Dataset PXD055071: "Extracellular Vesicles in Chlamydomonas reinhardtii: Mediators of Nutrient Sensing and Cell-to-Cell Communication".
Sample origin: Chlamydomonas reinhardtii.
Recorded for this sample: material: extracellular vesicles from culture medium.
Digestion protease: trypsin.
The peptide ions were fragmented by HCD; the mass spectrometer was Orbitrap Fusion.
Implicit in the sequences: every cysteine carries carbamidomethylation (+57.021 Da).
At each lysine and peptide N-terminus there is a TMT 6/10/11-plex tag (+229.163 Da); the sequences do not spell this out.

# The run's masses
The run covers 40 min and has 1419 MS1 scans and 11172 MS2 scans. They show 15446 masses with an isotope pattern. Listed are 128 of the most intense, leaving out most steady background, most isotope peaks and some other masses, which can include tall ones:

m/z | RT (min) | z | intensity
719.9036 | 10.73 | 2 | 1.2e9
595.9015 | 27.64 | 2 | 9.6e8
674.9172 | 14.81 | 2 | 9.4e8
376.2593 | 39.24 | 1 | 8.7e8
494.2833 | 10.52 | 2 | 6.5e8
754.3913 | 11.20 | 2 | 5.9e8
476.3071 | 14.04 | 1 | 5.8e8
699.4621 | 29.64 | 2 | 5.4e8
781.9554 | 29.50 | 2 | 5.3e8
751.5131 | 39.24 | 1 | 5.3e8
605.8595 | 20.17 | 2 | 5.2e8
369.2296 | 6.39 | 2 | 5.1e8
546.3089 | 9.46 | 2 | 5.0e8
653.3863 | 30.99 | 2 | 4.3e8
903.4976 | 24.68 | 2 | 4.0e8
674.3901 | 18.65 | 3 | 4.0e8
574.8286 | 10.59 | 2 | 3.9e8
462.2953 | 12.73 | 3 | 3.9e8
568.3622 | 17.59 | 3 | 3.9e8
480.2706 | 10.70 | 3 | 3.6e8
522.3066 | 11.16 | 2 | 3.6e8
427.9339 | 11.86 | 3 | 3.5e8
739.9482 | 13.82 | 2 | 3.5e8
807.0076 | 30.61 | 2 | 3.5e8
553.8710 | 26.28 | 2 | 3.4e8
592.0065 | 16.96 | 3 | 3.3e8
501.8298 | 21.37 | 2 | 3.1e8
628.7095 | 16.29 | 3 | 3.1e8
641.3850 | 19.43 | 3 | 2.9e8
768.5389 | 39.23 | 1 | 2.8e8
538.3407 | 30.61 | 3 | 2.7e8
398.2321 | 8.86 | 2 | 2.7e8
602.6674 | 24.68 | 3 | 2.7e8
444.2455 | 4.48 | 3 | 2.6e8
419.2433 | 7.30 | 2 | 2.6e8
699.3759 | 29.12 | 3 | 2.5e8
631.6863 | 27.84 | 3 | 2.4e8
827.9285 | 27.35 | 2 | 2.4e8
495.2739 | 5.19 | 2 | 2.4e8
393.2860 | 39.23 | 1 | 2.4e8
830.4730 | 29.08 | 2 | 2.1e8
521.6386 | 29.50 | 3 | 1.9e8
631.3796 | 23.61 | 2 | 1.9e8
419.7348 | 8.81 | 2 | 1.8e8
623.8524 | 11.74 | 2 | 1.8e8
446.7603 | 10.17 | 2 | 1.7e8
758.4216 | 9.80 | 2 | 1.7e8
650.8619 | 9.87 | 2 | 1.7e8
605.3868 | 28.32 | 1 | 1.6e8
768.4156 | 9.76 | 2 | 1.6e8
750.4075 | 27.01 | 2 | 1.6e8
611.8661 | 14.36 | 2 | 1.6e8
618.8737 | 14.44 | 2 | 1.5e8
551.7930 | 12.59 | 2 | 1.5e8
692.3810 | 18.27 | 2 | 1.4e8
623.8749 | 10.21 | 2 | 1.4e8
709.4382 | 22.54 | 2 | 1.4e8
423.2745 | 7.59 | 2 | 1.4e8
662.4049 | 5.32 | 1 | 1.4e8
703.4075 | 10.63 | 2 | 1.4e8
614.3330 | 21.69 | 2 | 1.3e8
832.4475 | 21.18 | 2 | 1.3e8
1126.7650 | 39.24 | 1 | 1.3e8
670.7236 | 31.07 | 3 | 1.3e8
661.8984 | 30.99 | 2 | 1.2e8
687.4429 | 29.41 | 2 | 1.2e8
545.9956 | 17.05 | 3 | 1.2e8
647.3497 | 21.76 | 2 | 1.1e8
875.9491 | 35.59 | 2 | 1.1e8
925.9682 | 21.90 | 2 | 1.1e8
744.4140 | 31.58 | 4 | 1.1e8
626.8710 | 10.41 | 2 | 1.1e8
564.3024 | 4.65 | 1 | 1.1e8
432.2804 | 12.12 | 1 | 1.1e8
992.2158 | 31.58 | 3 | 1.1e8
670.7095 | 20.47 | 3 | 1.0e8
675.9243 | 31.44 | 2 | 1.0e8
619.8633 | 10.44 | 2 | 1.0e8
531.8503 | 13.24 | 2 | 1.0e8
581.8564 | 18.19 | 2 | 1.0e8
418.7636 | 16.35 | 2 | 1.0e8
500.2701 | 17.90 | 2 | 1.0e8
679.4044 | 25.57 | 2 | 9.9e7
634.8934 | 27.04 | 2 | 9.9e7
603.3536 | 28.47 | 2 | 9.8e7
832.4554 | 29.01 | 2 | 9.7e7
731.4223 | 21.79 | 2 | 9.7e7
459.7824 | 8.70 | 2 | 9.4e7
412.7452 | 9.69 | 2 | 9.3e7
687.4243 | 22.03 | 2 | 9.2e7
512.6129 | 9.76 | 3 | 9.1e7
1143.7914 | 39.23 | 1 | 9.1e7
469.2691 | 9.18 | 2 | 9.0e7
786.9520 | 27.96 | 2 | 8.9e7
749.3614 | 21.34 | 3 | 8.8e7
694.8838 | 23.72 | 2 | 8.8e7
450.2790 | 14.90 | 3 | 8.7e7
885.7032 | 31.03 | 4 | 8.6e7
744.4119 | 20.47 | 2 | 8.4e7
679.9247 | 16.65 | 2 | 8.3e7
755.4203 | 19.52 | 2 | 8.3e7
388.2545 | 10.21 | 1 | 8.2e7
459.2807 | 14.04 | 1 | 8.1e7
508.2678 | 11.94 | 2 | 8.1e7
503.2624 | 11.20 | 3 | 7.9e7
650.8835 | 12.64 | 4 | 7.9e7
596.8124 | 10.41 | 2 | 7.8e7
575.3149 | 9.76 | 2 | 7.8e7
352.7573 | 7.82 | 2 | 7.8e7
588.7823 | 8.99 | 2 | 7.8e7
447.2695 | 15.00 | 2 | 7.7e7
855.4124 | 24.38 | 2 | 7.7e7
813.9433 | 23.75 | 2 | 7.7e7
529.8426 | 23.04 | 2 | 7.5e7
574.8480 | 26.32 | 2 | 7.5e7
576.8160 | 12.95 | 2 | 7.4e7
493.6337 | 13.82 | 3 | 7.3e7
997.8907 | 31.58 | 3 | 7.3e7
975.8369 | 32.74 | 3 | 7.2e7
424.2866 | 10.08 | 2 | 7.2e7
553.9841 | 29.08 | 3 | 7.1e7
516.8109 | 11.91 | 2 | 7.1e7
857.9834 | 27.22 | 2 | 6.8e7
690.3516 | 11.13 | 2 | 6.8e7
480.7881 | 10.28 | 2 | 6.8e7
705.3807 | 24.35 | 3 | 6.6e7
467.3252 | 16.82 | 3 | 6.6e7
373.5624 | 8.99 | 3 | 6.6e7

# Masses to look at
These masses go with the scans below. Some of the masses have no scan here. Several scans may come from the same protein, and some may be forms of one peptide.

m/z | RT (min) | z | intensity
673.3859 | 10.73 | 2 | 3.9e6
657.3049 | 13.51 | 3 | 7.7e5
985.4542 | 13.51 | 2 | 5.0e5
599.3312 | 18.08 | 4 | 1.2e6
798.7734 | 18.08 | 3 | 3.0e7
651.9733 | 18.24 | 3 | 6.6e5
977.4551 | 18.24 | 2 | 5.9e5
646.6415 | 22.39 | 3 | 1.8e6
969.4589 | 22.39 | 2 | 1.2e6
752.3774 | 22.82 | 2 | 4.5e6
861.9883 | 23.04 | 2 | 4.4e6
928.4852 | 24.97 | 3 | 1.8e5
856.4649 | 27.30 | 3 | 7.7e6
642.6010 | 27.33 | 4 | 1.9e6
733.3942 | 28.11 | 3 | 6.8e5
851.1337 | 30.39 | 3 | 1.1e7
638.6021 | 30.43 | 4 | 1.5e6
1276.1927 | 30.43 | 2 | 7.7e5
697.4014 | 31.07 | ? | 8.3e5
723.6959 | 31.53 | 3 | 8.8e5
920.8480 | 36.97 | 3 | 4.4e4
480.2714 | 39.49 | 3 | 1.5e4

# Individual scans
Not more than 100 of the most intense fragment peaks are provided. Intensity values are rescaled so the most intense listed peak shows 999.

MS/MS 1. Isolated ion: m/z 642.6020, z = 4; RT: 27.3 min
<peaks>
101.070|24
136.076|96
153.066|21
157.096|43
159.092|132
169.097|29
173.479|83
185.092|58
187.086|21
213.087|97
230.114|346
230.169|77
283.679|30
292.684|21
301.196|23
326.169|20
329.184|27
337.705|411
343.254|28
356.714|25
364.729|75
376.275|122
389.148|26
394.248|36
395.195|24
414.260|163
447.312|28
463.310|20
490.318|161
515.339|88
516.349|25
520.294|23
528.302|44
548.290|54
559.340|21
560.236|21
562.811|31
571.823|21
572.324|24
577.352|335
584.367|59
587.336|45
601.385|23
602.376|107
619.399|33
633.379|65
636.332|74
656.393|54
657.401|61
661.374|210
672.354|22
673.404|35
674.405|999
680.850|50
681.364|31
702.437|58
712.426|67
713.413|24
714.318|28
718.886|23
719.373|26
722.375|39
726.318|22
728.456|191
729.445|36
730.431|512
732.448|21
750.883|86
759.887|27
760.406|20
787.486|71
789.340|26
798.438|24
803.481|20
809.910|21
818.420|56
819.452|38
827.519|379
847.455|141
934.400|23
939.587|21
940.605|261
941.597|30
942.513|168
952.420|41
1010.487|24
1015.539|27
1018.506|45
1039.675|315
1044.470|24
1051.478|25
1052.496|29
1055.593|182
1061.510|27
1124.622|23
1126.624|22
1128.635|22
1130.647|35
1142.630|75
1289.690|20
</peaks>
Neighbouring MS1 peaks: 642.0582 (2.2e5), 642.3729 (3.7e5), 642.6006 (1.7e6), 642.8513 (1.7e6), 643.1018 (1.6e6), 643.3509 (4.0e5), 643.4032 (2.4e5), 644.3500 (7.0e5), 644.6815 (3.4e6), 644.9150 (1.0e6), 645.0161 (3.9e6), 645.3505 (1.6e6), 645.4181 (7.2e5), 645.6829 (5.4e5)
Sequences that fit:
#1 LATSQPDLSM[Oxidation]ATGYVIPSNK: 0.99
Fragment assignments: y_1 at 376.275; y_2 at 490.318; y_3 at 577.352; y_4 at 674.405; y_4²⁺ at 337.705; y_5 at 787.486; y_5²⁺ at 394.248; b_1 at 343.254; b_3 at 515.339; b_4 at 602.376; b_5 at 730.431; b_7 at 942.513; b_8 at 1055.593; b_9 at 1142.630; y_3-H2O at 559.340; y_4-H2O at 656.393; y_17-NH3²⁺ at 1018.506; b_4-H2O at 584.367; b_5-H2O at 712.426; b_9-H2O at 1124.622; a_5 at 702.437; internal PS-CO at 157.096; internal PS at 185.092; internal PD at 213.087; internal ATG at 230.114; internal PDL at 326.169; internal PDLSM[Oxidation] at 560.236; Q immonium at 101.070; Y immonium at 136.076; tag ion at 230.169

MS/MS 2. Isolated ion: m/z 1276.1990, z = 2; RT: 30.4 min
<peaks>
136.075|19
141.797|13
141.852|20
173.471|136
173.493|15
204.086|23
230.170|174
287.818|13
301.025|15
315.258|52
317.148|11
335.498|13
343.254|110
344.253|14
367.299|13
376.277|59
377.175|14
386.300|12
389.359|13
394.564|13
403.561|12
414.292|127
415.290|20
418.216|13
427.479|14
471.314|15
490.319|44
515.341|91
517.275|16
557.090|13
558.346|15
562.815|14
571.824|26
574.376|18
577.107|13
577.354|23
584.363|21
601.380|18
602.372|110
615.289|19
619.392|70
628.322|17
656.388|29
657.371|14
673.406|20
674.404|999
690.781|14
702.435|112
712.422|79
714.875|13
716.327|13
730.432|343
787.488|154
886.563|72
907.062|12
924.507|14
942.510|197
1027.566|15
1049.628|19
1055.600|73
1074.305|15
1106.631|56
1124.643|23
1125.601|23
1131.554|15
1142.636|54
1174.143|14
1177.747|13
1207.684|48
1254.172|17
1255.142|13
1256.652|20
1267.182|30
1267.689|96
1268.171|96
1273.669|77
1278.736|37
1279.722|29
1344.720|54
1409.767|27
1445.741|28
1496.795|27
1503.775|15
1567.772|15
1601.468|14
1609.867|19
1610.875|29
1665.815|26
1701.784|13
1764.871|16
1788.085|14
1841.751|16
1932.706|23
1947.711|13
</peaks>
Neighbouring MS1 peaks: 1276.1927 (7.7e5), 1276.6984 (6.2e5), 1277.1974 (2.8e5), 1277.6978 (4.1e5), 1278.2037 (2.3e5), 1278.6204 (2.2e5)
Against scan 1, this peptide measures about 16.00 Da lighter. Shared peaks include scan 1's b_7, b_8, b_9, y_1, y_2, y_3, y_4 and y_5.
Sequences that fit:
#1 LATSQPDLSMATGYVIPSNK: 0.99
Fragment assignments: y_1 at 376.277; y_2 at 490.319; y_3 at 577.354; y_4 at 674.404; y_5 at 787.488; y_6 at 886.563; y_7 at 1049.628; y_8 at 1106.631; y_9 at 1207.684; y_10 at 1278.736; y_11 at 1409.767; y_12 at 1496.795; y_13 at 1609.867; b_1 at 343.254; b_2 at 414.292; b_3 at 515.341; b_4 at 602.372; b_5 at 730.432; b_7 at 942.510; b_8 at 1055.600; b_9 at 1142.636; b_10 at 1273.669; b_11 at 1344.720; b_12 at 1445.741; b_14 at 1665.815; b_15 at 1764.871; y_4-H2O at 656.388; y_4-NH3 at 657.371; b_4-H2O at 584.363; b_5-H2O at 712.422; b_7-H2O at 924.507; b_9-NH3 at 1125.601; b_10-NH3 at 1256.652; a_1 at 315.258; a_2 at 386.300; a_4 at 574.376; a_5 at 702.435; prec-H2O²⁺ at 1267.182; prec-NH3²⁺ at 1267.689; internal TSQ at 317.148; Y immonium at 136.075; tag ion at 230.170; y_13 isotope at 1610.875

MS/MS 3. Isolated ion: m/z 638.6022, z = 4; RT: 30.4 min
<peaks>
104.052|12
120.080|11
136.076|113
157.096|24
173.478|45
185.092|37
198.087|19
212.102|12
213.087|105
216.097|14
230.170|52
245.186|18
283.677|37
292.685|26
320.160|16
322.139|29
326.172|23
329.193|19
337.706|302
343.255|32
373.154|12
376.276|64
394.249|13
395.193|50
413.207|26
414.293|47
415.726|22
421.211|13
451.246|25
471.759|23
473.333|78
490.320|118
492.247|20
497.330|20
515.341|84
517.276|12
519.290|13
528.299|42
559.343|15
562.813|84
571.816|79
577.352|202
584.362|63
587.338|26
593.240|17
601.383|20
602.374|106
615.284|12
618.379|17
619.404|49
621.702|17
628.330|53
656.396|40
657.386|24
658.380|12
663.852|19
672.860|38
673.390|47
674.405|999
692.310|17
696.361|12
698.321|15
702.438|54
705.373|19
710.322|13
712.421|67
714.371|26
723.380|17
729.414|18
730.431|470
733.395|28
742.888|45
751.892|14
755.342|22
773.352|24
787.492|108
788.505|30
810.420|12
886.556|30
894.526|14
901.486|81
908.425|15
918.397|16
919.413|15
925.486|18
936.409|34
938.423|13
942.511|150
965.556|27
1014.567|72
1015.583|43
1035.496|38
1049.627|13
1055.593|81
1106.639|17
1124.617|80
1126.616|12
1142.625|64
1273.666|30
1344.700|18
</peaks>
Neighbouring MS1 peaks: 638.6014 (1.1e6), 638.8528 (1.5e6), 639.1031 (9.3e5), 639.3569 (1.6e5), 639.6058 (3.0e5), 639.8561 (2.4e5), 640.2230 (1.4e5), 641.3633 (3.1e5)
Same neutral mass as scan 2, at another charge and at about the same time. Recurring here: that scan's y_1, y_2, y_3, y_4, y_5, y_6, y_7 and y_8.
Sequences that fit:
#1 LATSQPDLSMATGYVIPSNK: 0.99
Fragment assignments: y_1 at 376.276; y_2 at 490.320; y_3 at 577.352; y_4 at 674.405; y_4²⁺ at 337.706; y_5 at 787.492; y_5²⁺ at 394.249; y_6 at 886.556; y_7 at 1049.627; y_8 at 1106.639; b_1 at 343.255; b_2 at 414.293; b_3 at 515.341; b_4 at 602.374; b_5 at 730.431; b_7 at 942.511; b_8 at 1055.593; b_9 at 1142.625; b_10 at 1273.666; b_11 at 1344.700; y_3-H2O at 559.343; y_4-H2O at 656.396; y_4-NH3 at 657.386; y_4-NH3²⁺ at 329.193; b_3-H2O at 497.330; b_4-H2O at 584.362; b_5-H2O at 712.421; b_7-NH3 at 925.486; b_9-H2O at 1124.617; a_5 at 702.438; internal PS-CO at 157.096; internal PS at 185.092; internal SQ-H2O at 198.087; internal PD at 213.087; internal SQ at 216.097; internal GYV at 320.160; internal TGY at 322.139; internal PDL at 326.172; internal PDLS at 413.207; internal TGYV at 421.211; internal PDLSMA at 615.284; M immonium at 104.052; Y immonium at 136.076; tag ion at 230.170

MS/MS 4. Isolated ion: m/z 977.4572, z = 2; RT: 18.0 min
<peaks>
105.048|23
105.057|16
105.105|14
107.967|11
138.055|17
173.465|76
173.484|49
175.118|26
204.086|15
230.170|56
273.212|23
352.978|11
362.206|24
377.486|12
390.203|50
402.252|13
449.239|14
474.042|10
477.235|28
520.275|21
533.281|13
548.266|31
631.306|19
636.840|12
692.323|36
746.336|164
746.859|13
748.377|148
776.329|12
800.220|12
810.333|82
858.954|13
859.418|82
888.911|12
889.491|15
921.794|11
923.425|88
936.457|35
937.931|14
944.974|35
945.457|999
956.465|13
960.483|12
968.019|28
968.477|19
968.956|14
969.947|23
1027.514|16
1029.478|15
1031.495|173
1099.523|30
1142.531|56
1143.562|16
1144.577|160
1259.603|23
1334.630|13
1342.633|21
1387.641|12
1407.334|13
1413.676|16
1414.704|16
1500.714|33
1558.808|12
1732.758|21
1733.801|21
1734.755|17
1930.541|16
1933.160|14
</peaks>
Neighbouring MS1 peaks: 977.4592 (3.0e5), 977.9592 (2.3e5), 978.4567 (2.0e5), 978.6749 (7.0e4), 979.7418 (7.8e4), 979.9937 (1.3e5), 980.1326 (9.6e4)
Sequences that fit:
#1 CSAM[Oxidation]DIPADTNMNLR: 0.99
Fragment assignments: y_1 at 175.118; y_3 at 402.252; y_4 at 533.281; y_6 at 748.377; y_9 at 1031.495; y_10 at 1144.577; y_11 at 1259.603; b_1 at 390.203; b_2 at 477.235; b_3 at 548.266; b_5 at 810.333; b_6 at 923.425; y_13-CH4SO at 1413.676; y_14-CH4SO at 1500.714; b_4-CH4SO at 631.306; b_5-CH4SO at 746.336; b_6-CH4SO at 859.418; b_7-CH4SO at 956.465; b_8-CH4SO at 1027.514; b_9-CH4SO at 1142.531; a_1 at 362.206; a_2 at 449.239; a_3 at 520.275; prec-CH4SO²⁺ at 945.457; prec-NH3²⁺ at 968.956; tag ion at 230.170

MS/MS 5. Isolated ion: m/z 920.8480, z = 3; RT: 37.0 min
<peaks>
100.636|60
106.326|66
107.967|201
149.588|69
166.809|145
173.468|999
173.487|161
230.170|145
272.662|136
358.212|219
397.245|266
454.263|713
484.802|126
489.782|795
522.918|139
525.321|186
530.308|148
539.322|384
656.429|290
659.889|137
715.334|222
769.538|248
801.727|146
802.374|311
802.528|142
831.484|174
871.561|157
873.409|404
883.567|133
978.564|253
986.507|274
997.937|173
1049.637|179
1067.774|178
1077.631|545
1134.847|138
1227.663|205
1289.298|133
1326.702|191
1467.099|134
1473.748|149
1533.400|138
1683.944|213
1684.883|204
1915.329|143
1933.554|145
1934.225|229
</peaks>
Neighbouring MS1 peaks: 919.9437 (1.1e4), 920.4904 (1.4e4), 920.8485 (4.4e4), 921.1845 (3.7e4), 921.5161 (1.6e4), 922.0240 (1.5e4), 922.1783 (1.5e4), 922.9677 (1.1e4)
Sequences that fit:
#1 VVIDHNAVPIFVQLLASPNDDVR: 0.99
Fragment assignments: y_6 at 715.334; y_7 at 802.374; y_8 at 873.409; y_9 at 986.507; y_12 at 1326.702; y_13 at 1473.748; b_4 at 656.429; b_5²⁺ at 397.245; b_6²⁺ at 454.263; b_7 at 978.564; b_7²⁺ at 489.782; b_8 at 1077.631; b_8²⁺ at 539.322; b_13²⁺ at 831.484; b_8-H2O²⁺ at 530.308; a_8 at 1049.637; internal PIF at 358.212; tag ion at 230.170

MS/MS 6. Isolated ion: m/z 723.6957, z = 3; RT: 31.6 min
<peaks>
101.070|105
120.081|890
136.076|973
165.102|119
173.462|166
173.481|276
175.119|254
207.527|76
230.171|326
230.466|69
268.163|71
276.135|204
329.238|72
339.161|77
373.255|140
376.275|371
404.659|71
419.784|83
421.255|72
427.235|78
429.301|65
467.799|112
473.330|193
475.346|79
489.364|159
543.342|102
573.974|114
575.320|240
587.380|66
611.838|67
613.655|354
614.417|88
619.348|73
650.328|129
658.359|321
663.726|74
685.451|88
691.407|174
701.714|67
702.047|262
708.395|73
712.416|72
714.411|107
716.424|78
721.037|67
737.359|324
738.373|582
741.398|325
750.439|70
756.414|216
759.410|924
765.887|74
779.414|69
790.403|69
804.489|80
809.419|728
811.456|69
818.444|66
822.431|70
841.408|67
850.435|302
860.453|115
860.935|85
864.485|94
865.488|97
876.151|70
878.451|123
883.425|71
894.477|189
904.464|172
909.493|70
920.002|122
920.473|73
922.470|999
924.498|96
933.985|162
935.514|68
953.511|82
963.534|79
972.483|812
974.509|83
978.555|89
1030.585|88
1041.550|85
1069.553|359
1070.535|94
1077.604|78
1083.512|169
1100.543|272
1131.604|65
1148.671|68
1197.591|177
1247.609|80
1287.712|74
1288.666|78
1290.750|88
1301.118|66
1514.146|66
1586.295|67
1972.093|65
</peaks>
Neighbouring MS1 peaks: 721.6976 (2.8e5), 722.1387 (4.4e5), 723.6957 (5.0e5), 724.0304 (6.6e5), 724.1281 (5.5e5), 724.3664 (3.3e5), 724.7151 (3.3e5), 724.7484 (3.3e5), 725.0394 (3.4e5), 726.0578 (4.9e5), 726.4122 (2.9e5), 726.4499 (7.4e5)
Sequences that fit:
#1 VVDDTYFQYAYSDVVR: 0.99
Fragment assignments: y_1 at 175.119; y_3 at 373.255; y_5 at 575.320; y_6 at 738.373; y_7 at 809.419; y_8 at 972.483; y_9 at 1100.543; y_10 at 1247.609; b_1 at 329.238; b_3 at 543.342; b_4 at 658.359; b_5 at 759.410; b_6 at 922.470; b_7 at 1069.553; b_8 at 1197.591; y_9-NH3 at 1083.512; b_5-H2O at 741.398; b_6-H2O at 904.464; a_6 at 894.477; a_7 at 1041.550; internal FQ at 276.135; Q immonium at 101.070; F immonium at 120.081; Y immonium at 136.076; tag ion at 230.171

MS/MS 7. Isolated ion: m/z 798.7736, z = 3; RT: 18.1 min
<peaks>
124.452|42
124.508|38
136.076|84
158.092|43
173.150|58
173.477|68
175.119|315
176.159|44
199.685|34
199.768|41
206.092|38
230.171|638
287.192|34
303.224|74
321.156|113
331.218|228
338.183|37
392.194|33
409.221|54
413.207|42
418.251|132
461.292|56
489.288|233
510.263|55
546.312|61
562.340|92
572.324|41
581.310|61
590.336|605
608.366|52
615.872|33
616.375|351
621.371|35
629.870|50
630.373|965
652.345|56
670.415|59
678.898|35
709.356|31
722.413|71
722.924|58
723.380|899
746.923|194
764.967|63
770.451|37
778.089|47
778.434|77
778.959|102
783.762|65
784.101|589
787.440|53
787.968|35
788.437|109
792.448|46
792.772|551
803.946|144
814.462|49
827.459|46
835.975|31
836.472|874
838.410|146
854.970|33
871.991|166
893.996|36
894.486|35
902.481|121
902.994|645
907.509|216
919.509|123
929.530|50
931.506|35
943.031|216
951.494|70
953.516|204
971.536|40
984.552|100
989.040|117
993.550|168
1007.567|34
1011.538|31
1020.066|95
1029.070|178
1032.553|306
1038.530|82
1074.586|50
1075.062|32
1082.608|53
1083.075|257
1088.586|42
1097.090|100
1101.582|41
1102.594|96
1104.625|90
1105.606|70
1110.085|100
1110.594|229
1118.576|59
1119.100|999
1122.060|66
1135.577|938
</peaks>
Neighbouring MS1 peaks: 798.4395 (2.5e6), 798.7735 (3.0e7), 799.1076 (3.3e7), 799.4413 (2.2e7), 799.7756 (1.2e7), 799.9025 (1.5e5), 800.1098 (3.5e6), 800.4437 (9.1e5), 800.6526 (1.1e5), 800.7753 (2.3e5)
Sequences that fit:
#1 TSATPTNKPSLDAAATAYR: 0.99
Fragment assignments: y_1 at 175.119; y_2 at 338.183; y_3 at 409.221; y_4 at 510.263; y_5 at 581.310; y_6 at 652.345; y_7 at 723.380; y_8 at 838.410; y_9 at 951.494; y_10 at 1038.530; y_11 at 1135.577; y_12²⁺ at 746.923; y_13²⁺ at 803.946; y_15²⁺ at 902.994; y_16²⁺ at 953.516; y_17²⁺ at 989.040; y_18²⁺ at 1032.553; b_1 at 331.218; b_2 at 418.251; b_3 at 489.288; b_4 at 590.336; b_6 at 788.437; b_7 at 902.481; b_8²⁺ at 630.373; b_9²⁺ at 678.898; b_10²⁺ at 722.413; b_11²⁺ at 778.959; b_12²⁺ at 836.472; b_13²⁺ at 871.991; b_14²⁺ at 907.509; b_15²⁺ at 943.031; b_16²⁺ at 993.550; b_17²⁺ at 1029.070; b_18²⁺ at 1110.594; y_1-NH3 at 158.092; y_2-NH3 at 321.156; y_3-NH3 at 392.194; y_15-H2O²⁺ at 893.996; y_15-NH3²⁺ at 894.486; b_4-H2O at 572.324; b_8-H2O²⁺ at 621.371; b_11-NH3²⁺ at 770.451; b_12-H2O²⁺ at 827.459; b_16-H2O²⁺ at 984.552; b_17-H2O²⁺ at 1020.066; a_1 at 303.224; a_3 at 461.292; a_4 at 562.340; prec-H2O³⁺ at 792.772; internal PSLD at 413.207; internal PTNK at 670.415; Y immonium at 136.076; tag ion at 230.171

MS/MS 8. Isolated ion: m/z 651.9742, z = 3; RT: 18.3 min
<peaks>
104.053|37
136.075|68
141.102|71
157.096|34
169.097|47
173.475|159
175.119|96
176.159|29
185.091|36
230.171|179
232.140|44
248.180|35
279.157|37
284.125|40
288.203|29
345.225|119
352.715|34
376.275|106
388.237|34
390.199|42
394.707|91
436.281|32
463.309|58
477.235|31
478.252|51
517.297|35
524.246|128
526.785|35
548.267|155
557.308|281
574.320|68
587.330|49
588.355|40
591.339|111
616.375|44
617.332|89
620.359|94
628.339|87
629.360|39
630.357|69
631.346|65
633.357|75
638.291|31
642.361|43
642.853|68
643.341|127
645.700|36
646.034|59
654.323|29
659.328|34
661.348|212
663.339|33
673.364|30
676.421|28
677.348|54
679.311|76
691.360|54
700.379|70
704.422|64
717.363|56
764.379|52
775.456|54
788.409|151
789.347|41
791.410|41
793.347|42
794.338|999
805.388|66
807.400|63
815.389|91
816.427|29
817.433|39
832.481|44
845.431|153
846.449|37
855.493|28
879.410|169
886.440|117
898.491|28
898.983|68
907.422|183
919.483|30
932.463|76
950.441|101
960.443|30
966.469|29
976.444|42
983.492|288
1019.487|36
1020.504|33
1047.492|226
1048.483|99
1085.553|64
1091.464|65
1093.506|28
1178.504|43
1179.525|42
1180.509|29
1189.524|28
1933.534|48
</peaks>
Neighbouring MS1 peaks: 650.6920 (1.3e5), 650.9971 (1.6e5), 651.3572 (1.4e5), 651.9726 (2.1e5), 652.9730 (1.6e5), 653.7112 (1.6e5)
The same neutral mass as scan 4, in a different charge state and at about the same time. A modification may sit on another residue here, which would move the fragments between the two sites. Shared peaks include that scan's b_1, b_2, b_3 and y_1.
Sequences that fit:
#1 CSAMDIPADTNM[Oxidation]NLR: 0.99
Fragment assignments: y_1 at 175.119; y_2 at 288.203; y_6 at 764.379; y_7 at 879.410; y_8 at 950.441; y_9 at 1047.492; y_9²⁺ at 524.246; y_11²⁺ at 638.291; b_1 at 390.199; b_2 at 477.235; b_3 at 548.267; b_4 at 679.311; b_5 at 794.338; b_6 at 907.422; y_6-CH4SO at 700.379; y_8-CH4SO at 886.440; y_9-CH4SO at 983.492; internal PAD at 284.125; M immonium at 104.053; tag ion at 230.171

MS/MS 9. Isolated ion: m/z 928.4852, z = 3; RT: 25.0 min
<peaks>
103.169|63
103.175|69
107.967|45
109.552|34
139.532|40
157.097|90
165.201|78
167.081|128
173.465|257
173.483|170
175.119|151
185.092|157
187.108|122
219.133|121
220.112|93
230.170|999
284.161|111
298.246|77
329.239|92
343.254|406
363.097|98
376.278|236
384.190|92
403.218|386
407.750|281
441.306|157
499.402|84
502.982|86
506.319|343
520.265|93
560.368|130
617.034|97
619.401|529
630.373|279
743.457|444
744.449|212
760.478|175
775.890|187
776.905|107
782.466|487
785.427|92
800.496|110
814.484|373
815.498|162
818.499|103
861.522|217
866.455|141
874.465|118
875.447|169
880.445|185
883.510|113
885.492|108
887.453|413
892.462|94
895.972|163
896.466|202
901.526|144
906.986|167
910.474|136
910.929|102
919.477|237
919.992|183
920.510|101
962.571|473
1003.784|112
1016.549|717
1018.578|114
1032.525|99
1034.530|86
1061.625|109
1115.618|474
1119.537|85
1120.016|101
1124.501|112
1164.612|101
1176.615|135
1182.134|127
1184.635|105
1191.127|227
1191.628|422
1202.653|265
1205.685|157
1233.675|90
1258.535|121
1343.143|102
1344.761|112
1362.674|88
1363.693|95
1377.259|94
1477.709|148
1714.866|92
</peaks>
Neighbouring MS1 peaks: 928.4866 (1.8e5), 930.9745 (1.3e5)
Sequences that fit: no reliable match

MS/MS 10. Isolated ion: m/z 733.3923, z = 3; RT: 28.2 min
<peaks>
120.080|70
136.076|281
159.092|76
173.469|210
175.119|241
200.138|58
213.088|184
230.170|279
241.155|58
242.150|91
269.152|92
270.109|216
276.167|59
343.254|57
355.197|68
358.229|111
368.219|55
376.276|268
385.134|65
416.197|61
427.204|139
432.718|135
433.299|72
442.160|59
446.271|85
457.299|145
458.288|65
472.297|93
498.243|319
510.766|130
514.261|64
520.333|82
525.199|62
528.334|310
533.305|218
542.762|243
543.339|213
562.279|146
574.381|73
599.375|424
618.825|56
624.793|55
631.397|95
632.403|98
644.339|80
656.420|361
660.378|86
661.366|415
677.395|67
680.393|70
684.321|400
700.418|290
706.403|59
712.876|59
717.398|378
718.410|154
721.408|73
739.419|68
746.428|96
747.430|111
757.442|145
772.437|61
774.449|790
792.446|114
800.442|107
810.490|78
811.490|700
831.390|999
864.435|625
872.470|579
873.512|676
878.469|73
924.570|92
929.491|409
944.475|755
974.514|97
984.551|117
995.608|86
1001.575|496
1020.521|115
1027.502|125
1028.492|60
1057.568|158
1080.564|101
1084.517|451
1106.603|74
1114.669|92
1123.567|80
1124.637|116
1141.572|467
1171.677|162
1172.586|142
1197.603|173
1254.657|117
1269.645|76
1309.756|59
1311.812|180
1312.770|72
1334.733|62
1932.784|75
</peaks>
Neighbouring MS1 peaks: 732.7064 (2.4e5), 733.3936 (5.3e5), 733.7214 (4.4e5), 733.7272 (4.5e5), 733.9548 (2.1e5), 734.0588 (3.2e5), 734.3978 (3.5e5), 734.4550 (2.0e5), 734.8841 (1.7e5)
Sequences that fit:
#1 VETTGM[Oxidation]YGLQVIQSGITR: 0.99
Fragment assignments: y_1 at 175.119; y_2 at 276.167; y_4 at 446.271; y_5 at 533.305; y_6 at 661.366; y_7 at 774.449; y_8 at 873.512; y_9 at 1001.575; y_10 at 1114.669; y_11 at 1171.677; y_12 at 1334.733; b_2 at 458.288; b_4 at 660.378; b_5 at 717.398; b_6 at 864.435; b_7 at 1027.502; b_8 at 1084.517; b_9 at 1197.603; y_6-NH3 at 644.339; y_9-NH3 at 984.551; b_8-CH4SO at 1020.521; Y immonium at 136.076; tag ion at 230.170

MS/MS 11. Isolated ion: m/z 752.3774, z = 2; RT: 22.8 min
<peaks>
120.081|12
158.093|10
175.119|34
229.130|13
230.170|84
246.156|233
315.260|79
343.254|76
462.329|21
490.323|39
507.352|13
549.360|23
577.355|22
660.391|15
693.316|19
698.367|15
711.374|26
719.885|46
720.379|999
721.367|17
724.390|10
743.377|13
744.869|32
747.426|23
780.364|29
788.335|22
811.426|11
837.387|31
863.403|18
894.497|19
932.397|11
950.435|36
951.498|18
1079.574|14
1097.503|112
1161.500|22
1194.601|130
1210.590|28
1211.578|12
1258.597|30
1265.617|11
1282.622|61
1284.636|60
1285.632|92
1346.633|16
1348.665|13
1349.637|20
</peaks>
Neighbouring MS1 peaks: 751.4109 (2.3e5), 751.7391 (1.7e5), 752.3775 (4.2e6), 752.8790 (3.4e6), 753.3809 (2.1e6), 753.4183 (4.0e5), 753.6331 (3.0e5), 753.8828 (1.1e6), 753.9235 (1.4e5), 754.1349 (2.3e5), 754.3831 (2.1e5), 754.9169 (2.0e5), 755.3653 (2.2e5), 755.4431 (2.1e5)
Sequences that fit:
#1 IFSM[Oxidation]SFGQDAR: 0.99
Fragment assignments: y_1 at 175.119; y_2 at 246.156; y_7 at 780.364; y_10 at 1161.500; b_1 at 343.254; b_2 at 490.323; b_3 at 577.355; b_4 at 724.390; b_5 at 811.426; b_9 at 1258.597; y_1-NH3 at 158.093; y_2-NH3 at 229.130; y_8-CH4SO at 863.403; y_9-CH4SO at 950.435; y_10-CH4SO at 1097.503; b_4-CH4SO at 660.391; b_5-CH4SO at 747.426; b_6-CH4SO at 894.497; b_8-CH4SO at 1079.574; b_9-CH4SO at 1194.601; a_1 at 315.260; a_2 at 462.329; a_3 at 549.360; prec-CH4SO²⁺ at 720.379; prec-H2O²⁺ at 743.377; F immonium at 120.081; tag ion at 230.170

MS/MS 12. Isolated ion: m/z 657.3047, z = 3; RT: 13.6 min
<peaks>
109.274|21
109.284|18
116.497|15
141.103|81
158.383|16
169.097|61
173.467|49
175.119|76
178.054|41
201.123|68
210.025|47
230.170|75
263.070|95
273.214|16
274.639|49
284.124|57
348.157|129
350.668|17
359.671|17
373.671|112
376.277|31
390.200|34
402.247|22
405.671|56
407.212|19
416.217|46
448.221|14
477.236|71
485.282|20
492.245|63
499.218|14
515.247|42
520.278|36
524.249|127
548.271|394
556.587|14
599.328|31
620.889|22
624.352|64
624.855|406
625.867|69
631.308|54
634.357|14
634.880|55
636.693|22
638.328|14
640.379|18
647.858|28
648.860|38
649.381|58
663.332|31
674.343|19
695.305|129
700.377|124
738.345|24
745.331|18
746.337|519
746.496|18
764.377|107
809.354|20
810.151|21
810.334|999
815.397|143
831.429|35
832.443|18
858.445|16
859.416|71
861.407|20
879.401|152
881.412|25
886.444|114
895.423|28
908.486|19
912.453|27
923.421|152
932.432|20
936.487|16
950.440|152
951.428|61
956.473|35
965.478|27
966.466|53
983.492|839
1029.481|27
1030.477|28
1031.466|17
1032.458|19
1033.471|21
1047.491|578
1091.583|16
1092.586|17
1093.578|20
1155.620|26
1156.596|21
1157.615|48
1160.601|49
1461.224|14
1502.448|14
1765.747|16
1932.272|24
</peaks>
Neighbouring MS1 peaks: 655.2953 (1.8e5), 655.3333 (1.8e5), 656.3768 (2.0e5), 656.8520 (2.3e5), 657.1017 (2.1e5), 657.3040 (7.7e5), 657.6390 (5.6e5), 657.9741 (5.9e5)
Compared with scan 8, this peptide measures about 15.99 Da heavier. The peaks in common include scan 8's b_2, b_3, y_1, y_6, y_7, y_8, y_9 and y_9²⁺. Shifted by that mass: scan 8's b_4 to 695.305, b_5 to 810.334, b_6 to 923.421.
Sequences that fit:
#1 CSAM[Oxidation]DIPADTNM[Oxidation]NLR: 0.99
Fragment assignments: y_1 at 175.119; y_3 at 402.247; y_5 at 663.332; y_6 at 764.377; y_7 at 879.401; y_8 at 950.440; y_9 at 1047.491; y_9²⁺ at 524.249; b_1 at 390.200; b_2 at 477.236; b_3 at 548.271; b_4 at 695.305; b_5 at 810.334; b_6 at 923.421; y_4-CH4SO at 485.282; y_5-CH4SO at 599.328; y_6-CH4SO at 700.377; y_7-CH4SO at 815.397; y_8-CH4SO at 886.444; y_8-H2O at 932.432; y_9-CH4SO at 983.492; y_9-H2O at 1029.481; y_9-NH3 at 1030.477; y_9-H2O²⁺ at 515.247; y_13-H2O²⁺ at 738.345; b_4-CH4SO at 631.308; b_5-CH4SO at 746.337; b_6-CH4SO at 859.416; b_7-CH4SO at 956.473; a_3 at 520.278; a_6 at 895.423; internal PA-CO at 141.103; internal PA at 169.097; internal M[Oxidation]D at 263.070; internal PAD at 284.124; internal PADTN at 499.218; tag ion at 230.170

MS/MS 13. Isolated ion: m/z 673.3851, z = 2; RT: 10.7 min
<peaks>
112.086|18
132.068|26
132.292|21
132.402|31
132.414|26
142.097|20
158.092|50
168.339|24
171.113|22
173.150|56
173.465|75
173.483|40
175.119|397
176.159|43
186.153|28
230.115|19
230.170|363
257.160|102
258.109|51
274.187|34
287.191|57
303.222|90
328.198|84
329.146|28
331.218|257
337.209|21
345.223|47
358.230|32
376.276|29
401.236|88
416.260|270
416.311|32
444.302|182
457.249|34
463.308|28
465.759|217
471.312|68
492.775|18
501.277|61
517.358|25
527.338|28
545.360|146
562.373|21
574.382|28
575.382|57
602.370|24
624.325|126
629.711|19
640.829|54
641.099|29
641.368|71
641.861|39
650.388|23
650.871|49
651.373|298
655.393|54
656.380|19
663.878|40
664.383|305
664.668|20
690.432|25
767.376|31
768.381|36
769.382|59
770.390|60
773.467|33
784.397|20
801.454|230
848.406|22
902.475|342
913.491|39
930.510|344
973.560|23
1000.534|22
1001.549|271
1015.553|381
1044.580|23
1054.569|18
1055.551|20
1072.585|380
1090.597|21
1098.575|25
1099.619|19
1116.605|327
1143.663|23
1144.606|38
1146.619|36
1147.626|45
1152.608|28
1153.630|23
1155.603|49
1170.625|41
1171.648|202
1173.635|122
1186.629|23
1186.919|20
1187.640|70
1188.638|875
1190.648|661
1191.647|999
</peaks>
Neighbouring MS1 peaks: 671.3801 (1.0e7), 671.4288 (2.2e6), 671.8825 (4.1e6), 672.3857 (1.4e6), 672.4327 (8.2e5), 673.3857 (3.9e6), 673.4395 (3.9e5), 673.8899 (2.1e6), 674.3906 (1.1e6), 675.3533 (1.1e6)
Sequences that fit:
#1 TLTQQEAAVR: 0.99
Fragment assignments: y_1 at 175.119; y_2 at 274.187; y_3 at 345.223; y_4 at 416.260; y_8 at 902.475; y_9 at 1015.553; b_1 at 331.218; b_2 at 444.302; b_6 at 930.510; b_7 at 1001.549; b_8 at 1072.585; b_9 at 1171.648; y_1-NH3 at 158.092; y_2-NH3 at 257.160; y_3-NH3 at 328.198; y_7-NH3 at 784.397; b_3-H2O at 527.338; b_4-H2O at 655.393; b_4-NH3 at 656.380; b_6-NH3 at 913.491; b_8-H2O at 1054.569; b_8-NH3 at 1055.551; b_9-H2O at 1153.630; a_1 at 303.222; a_2 at 416.311; a_3 at 517.358; a_9 at 1143.663; prec-H2O²⁺ at 664.383; internal AV at 171.113; internal TQ at 230.115; internal QE at 258.109; internal QEA at 329.146; R-NH3 immonium at 112.086; tag ion at 230.170

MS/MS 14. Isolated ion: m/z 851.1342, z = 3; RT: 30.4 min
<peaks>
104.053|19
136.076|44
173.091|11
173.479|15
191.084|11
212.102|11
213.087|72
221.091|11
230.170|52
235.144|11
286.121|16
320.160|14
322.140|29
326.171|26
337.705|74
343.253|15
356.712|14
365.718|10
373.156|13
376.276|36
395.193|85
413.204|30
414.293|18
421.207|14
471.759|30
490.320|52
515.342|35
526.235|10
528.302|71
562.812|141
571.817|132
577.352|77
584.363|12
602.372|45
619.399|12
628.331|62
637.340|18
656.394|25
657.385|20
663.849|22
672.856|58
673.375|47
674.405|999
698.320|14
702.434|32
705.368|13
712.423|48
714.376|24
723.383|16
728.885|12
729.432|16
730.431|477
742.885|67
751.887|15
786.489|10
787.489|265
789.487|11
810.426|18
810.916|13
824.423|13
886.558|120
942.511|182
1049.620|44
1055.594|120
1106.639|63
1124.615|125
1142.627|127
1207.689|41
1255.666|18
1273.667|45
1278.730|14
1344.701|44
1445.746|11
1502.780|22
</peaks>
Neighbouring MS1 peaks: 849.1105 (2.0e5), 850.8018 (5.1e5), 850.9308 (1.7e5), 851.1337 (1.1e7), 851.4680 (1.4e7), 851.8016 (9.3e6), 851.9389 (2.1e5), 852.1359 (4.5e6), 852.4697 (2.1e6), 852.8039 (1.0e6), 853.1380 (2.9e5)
The same neutral mass as scan 3, in a different charge state and at about the same time. Recurring here: scan 3's y_2, y_3, y_4, y_4²⁺, y_5, y_6, y_7 and y_8.
Sequences that fit:
#1 LATSQPDLSMATGYVIPSNK: 0.99
Fragment assignments: y_1 at 376.276; y_2 at 490.320; y_3 at 577.352; y_4 at 674.405; y_4²⁺ at 337.705; y_5 at 787.489; y_6 at 886.558; y_7 at 1049.620; y_8 at 1106.639; y_9 at 1207.689; y_10 at 1278.730; b_1 at 343.253; b_2 at 414.293; b_3 at 515.342; b_4 at 602.372; b_5 at 730.431; b_7 at 942.511; b_8 at 1055.594; b_9 at 1142.627; b_10 at 1273.667; b_11 at 1344.701; b_12 at 1445.746; b_13 at 1502.780; y_4-H2O at 656.394; b_4-H2O at 584.363; b_5-H2O at 712.423; b_9-H2O at 1124.615; b_10-H2O at 1255.666; a_5 at 702.434; internal AT at 173.091; internal PD at 213.087; internal GY at 221.091; internal GYV at 320.160; internal TGY at 322.140; internal PDL at 326.171; internal PDLS at 413.204; internal TGYV at 421.207; M immonium at 104.053; Y immonium at 136.076; tag ion at 230.170

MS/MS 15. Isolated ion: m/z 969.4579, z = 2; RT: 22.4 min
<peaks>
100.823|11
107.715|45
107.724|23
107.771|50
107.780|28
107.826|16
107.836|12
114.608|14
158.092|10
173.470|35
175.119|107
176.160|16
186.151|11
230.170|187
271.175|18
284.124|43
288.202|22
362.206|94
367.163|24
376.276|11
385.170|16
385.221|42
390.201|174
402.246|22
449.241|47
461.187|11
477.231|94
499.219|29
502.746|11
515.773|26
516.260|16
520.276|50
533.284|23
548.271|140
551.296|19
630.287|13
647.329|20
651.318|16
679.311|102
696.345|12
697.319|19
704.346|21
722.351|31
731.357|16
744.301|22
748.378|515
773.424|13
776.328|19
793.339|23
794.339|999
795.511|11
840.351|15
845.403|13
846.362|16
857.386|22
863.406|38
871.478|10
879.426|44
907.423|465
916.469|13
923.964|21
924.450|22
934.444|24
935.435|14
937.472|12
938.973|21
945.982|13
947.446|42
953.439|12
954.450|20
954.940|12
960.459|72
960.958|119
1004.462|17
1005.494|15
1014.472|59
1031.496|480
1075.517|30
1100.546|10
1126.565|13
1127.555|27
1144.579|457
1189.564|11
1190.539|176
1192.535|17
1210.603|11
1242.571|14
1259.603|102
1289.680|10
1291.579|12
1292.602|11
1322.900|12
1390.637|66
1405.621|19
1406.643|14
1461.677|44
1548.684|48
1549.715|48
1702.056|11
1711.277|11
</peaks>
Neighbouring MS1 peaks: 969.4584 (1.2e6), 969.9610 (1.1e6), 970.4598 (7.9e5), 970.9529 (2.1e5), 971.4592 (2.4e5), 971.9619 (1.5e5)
Against scan 4, the neutral mass is about 16.00 Da lighter. Shared peaks include that scan's b_3, y_1, y_3, y_4, y_6, y_9, y_10 and y_11. Shifted by that mass: that scan's b_5 to 794.339, b_6 to 907.423.
Sequences that fit:
#1 CSAMDIPADTNMNLR: 0.99
Fragment assignments: y_1 at 175.119; y_2 at 288.202; y_3 at 402.246; y_4 at 533.284; y_5 at 647.329; y_6 at 748.378; y_7 at 863.406; y_8 at 934.444; y_9 at 1031.496; y_10 at 1144.579; y_11 at 1259.603; y_12 at 1390.637; y_13 at 1461.677; y_13²⁺ at 731.357; b_1 at 390.201; b_2 at 477.231; b_3 at 548.271; b_4 at 679.311; b_5 at 794.339; b_6 at 907.423; b_7 at 1004.462; b_8 at 1075.517; b_9 at 1190.539; b_10 at 1291.579; b_11 at 1405.621; y_1-NH3 at 158.092; y_2-NH3 at 271.175; y_3-NH3 at 385.221; y_7-H2O at 845.403; y_9-NH3 at 1014.472; y_10-H2O at 1126.565; y_10-NH3 at 1127.555; y_11-NH3 at 1242.571; y_13-H2O²⁺ at 722.351; b_5-H2O at 776.328; a_1 at 362.206; a_2 at 449.241; a_3 at 520.276; a_4 at 651.318; a_6 at 879.426; prec-H2O²⁺ at 960.459; prec-NH3²⁺ at 960.958; internal PAD at 284.124; internal PADT at 385.170; tag ion at 230.170

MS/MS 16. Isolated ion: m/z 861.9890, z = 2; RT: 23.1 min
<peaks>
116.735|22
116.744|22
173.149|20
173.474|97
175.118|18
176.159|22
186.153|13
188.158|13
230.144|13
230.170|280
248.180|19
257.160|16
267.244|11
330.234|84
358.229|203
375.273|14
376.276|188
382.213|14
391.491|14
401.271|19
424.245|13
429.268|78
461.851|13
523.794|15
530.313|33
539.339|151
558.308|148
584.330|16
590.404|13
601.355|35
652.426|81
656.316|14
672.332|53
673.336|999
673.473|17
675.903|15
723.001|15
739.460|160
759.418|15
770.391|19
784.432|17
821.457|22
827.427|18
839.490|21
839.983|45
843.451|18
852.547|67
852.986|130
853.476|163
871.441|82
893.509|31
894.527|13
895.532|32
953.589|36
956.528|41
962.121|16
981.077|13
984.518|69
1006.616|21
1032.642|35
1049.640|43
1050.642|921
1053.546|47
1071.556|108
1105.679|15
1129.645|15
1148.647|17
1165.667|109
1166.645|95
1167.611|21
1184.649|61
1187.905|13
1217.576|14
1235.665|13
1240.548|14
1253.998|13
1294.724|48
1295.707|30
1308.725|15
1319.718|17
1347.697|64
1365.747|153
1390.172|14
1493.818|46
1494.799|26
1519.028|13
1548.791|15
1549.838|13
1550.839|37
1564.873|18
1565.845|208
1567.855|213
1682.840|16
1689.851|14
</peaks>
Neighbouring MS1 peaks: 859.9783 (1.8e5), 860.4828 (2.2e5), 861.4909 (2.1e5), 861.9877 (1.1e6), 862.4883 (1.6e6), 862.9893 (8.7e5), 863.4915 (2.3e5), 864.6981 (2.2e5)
Sequences that fit:
#1 QAEDPTLSLYK: 0.99
Fragment assignments: y_1 at 376.276; y_2 at 539.339; y_3 at 652.426; y_4 at 739.460; y_5 at 852.547; y_6 at 953.589; y_7 at 1050.642; y_8 at 1165.667; y_9 at 1294.724; y_10 at 1365.747; b_1 at 358.229; b_2 at 429.268; b_3 at 558.308; b_4 at 673.336; b_5 at 770.391; b_6 at 871.441; b_7 at 984.518; b_8 at 1071.556; b_9 at 1184.649; b_10 at 1347.697; y_7-H2O at 1032.642; y_8-NH3 at 1148.647; b_4-NH3 at 656.316; b_8-H2O at 1053.546; b_9-H2O at 1166.645; b_9-NH3 at 1167.611; a_1 at 330.234; a_2 at 401.271; a_3 at 530.313; a_7 at 956.528; prec-H2O²⁺ at 852.986; prec-NH3²⁺ at 853.476; tag ion at 230.170

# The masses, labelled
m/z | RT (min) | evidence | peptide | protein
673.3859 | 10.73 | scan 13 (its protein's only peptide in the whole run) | TLTQQEAAVR | Serine/threonine-protein phosphatase (A0A2K3DE67) (rests on one peptide)
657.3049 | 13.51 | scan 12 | CSAM[Oxidation]DIPADTNM[Oxidation]NLR | Hydroxyproline-rich cell wall protein (A0A2K3CSD6)
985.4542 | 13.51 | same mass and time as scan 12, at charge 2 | CSAM[Oxidation]DIPADTNM[Oxidation]NLR | Hydroxyproline-rich cell wall protein (A0A2K3CSD6)
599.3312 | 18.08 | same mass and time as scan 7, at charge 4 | TSATPTNKPSLDAAATAYR | VLE
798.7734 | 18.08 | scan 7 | TSATPTNKPSLDAAATAYR | VLE
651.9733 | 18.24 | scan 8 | CSAMDIPADTNM[Oxidation]NLR | Hydroxyproline-rich cell wall protein (A0A2K3CSD6)
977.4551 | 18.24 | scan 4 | CSAM[Oxidation]DIPADTNMNLR | Hydroxyproline-rich cell wall protein (A0A2K3CSD6)
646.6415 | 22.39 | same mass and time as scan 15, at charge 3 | CSAMDIPADTNMNLR | Hydroxyproline-rich cell wall protein (A0A2K3CSD6)
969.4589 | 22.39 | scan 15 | CSAMDIPADTNMNLR | Hydroxyproline-rich cell wall protein (A0A2K3CSD6)
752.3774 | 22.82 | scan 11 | IFSM[Oxidation]SFGQDAR | VLE
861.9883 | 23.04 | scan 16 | QAEDPTLSLYK | VLE
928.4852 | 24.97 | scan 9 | unknown | -
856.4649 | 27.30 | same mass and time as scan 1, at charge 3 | LATSQPDLSM[Oxidation]ATGYVIPSNK | Hydroxyproline-rich cell wall protein (A0A2K3CSD6)
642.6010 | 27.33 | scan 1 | LATSQPDLSM[Oxidation]ATGYVIPSNK | Hydroxyproline-rich cell wall protein (A0A2K3CSD6)
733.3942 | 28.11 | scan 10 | VETTGM[Oxidation]YGLQVIQSGITR | VLE
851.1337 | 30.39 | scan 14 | LATSQPDLSMATGYVIPSNK | Hydroxyproline-rich cell wall protein (A0A2K3CSD6)
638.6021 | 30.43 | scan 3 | LATSQPDLSMATGYVIPSNK | Hydroxyproline-rich cell wall protein (A0A2K3CSD6)
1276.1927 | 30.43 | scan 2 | LATSQPDLSMATGYVIPSNK | Hydroxyproline-rich cell wall protein (A0A2K3CSD6)
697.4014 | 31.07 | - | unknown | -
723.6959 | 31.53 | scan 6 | VVDDTYFQYAYSDVVR | VLE
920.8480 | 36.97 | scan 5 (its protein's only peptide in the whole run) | VVIDHNAVPIFVQLLASPNDDVR | Importin subunit alpha (A8J9Q1) (rests on one peptide)
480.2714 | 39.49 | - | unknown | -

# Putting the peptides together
- Scans 1, 2, 3, 4, 8, 12, 14 and 15: 2 peptides of Hydroxyproline-rich cell wall protein (CHLRE_16g693601v5, A0A2K3CSD6). These scans cover residues 59-78 and 134-148 of its 393 residues.
- Scans 6, 7, 10, 11 and 16: 5 peptides of Subtilase-like serine protease (VLE, A9ZNH0). These scans cover residues 69-79, 328-343, 355-384 and 635-652 of its 1117 residues.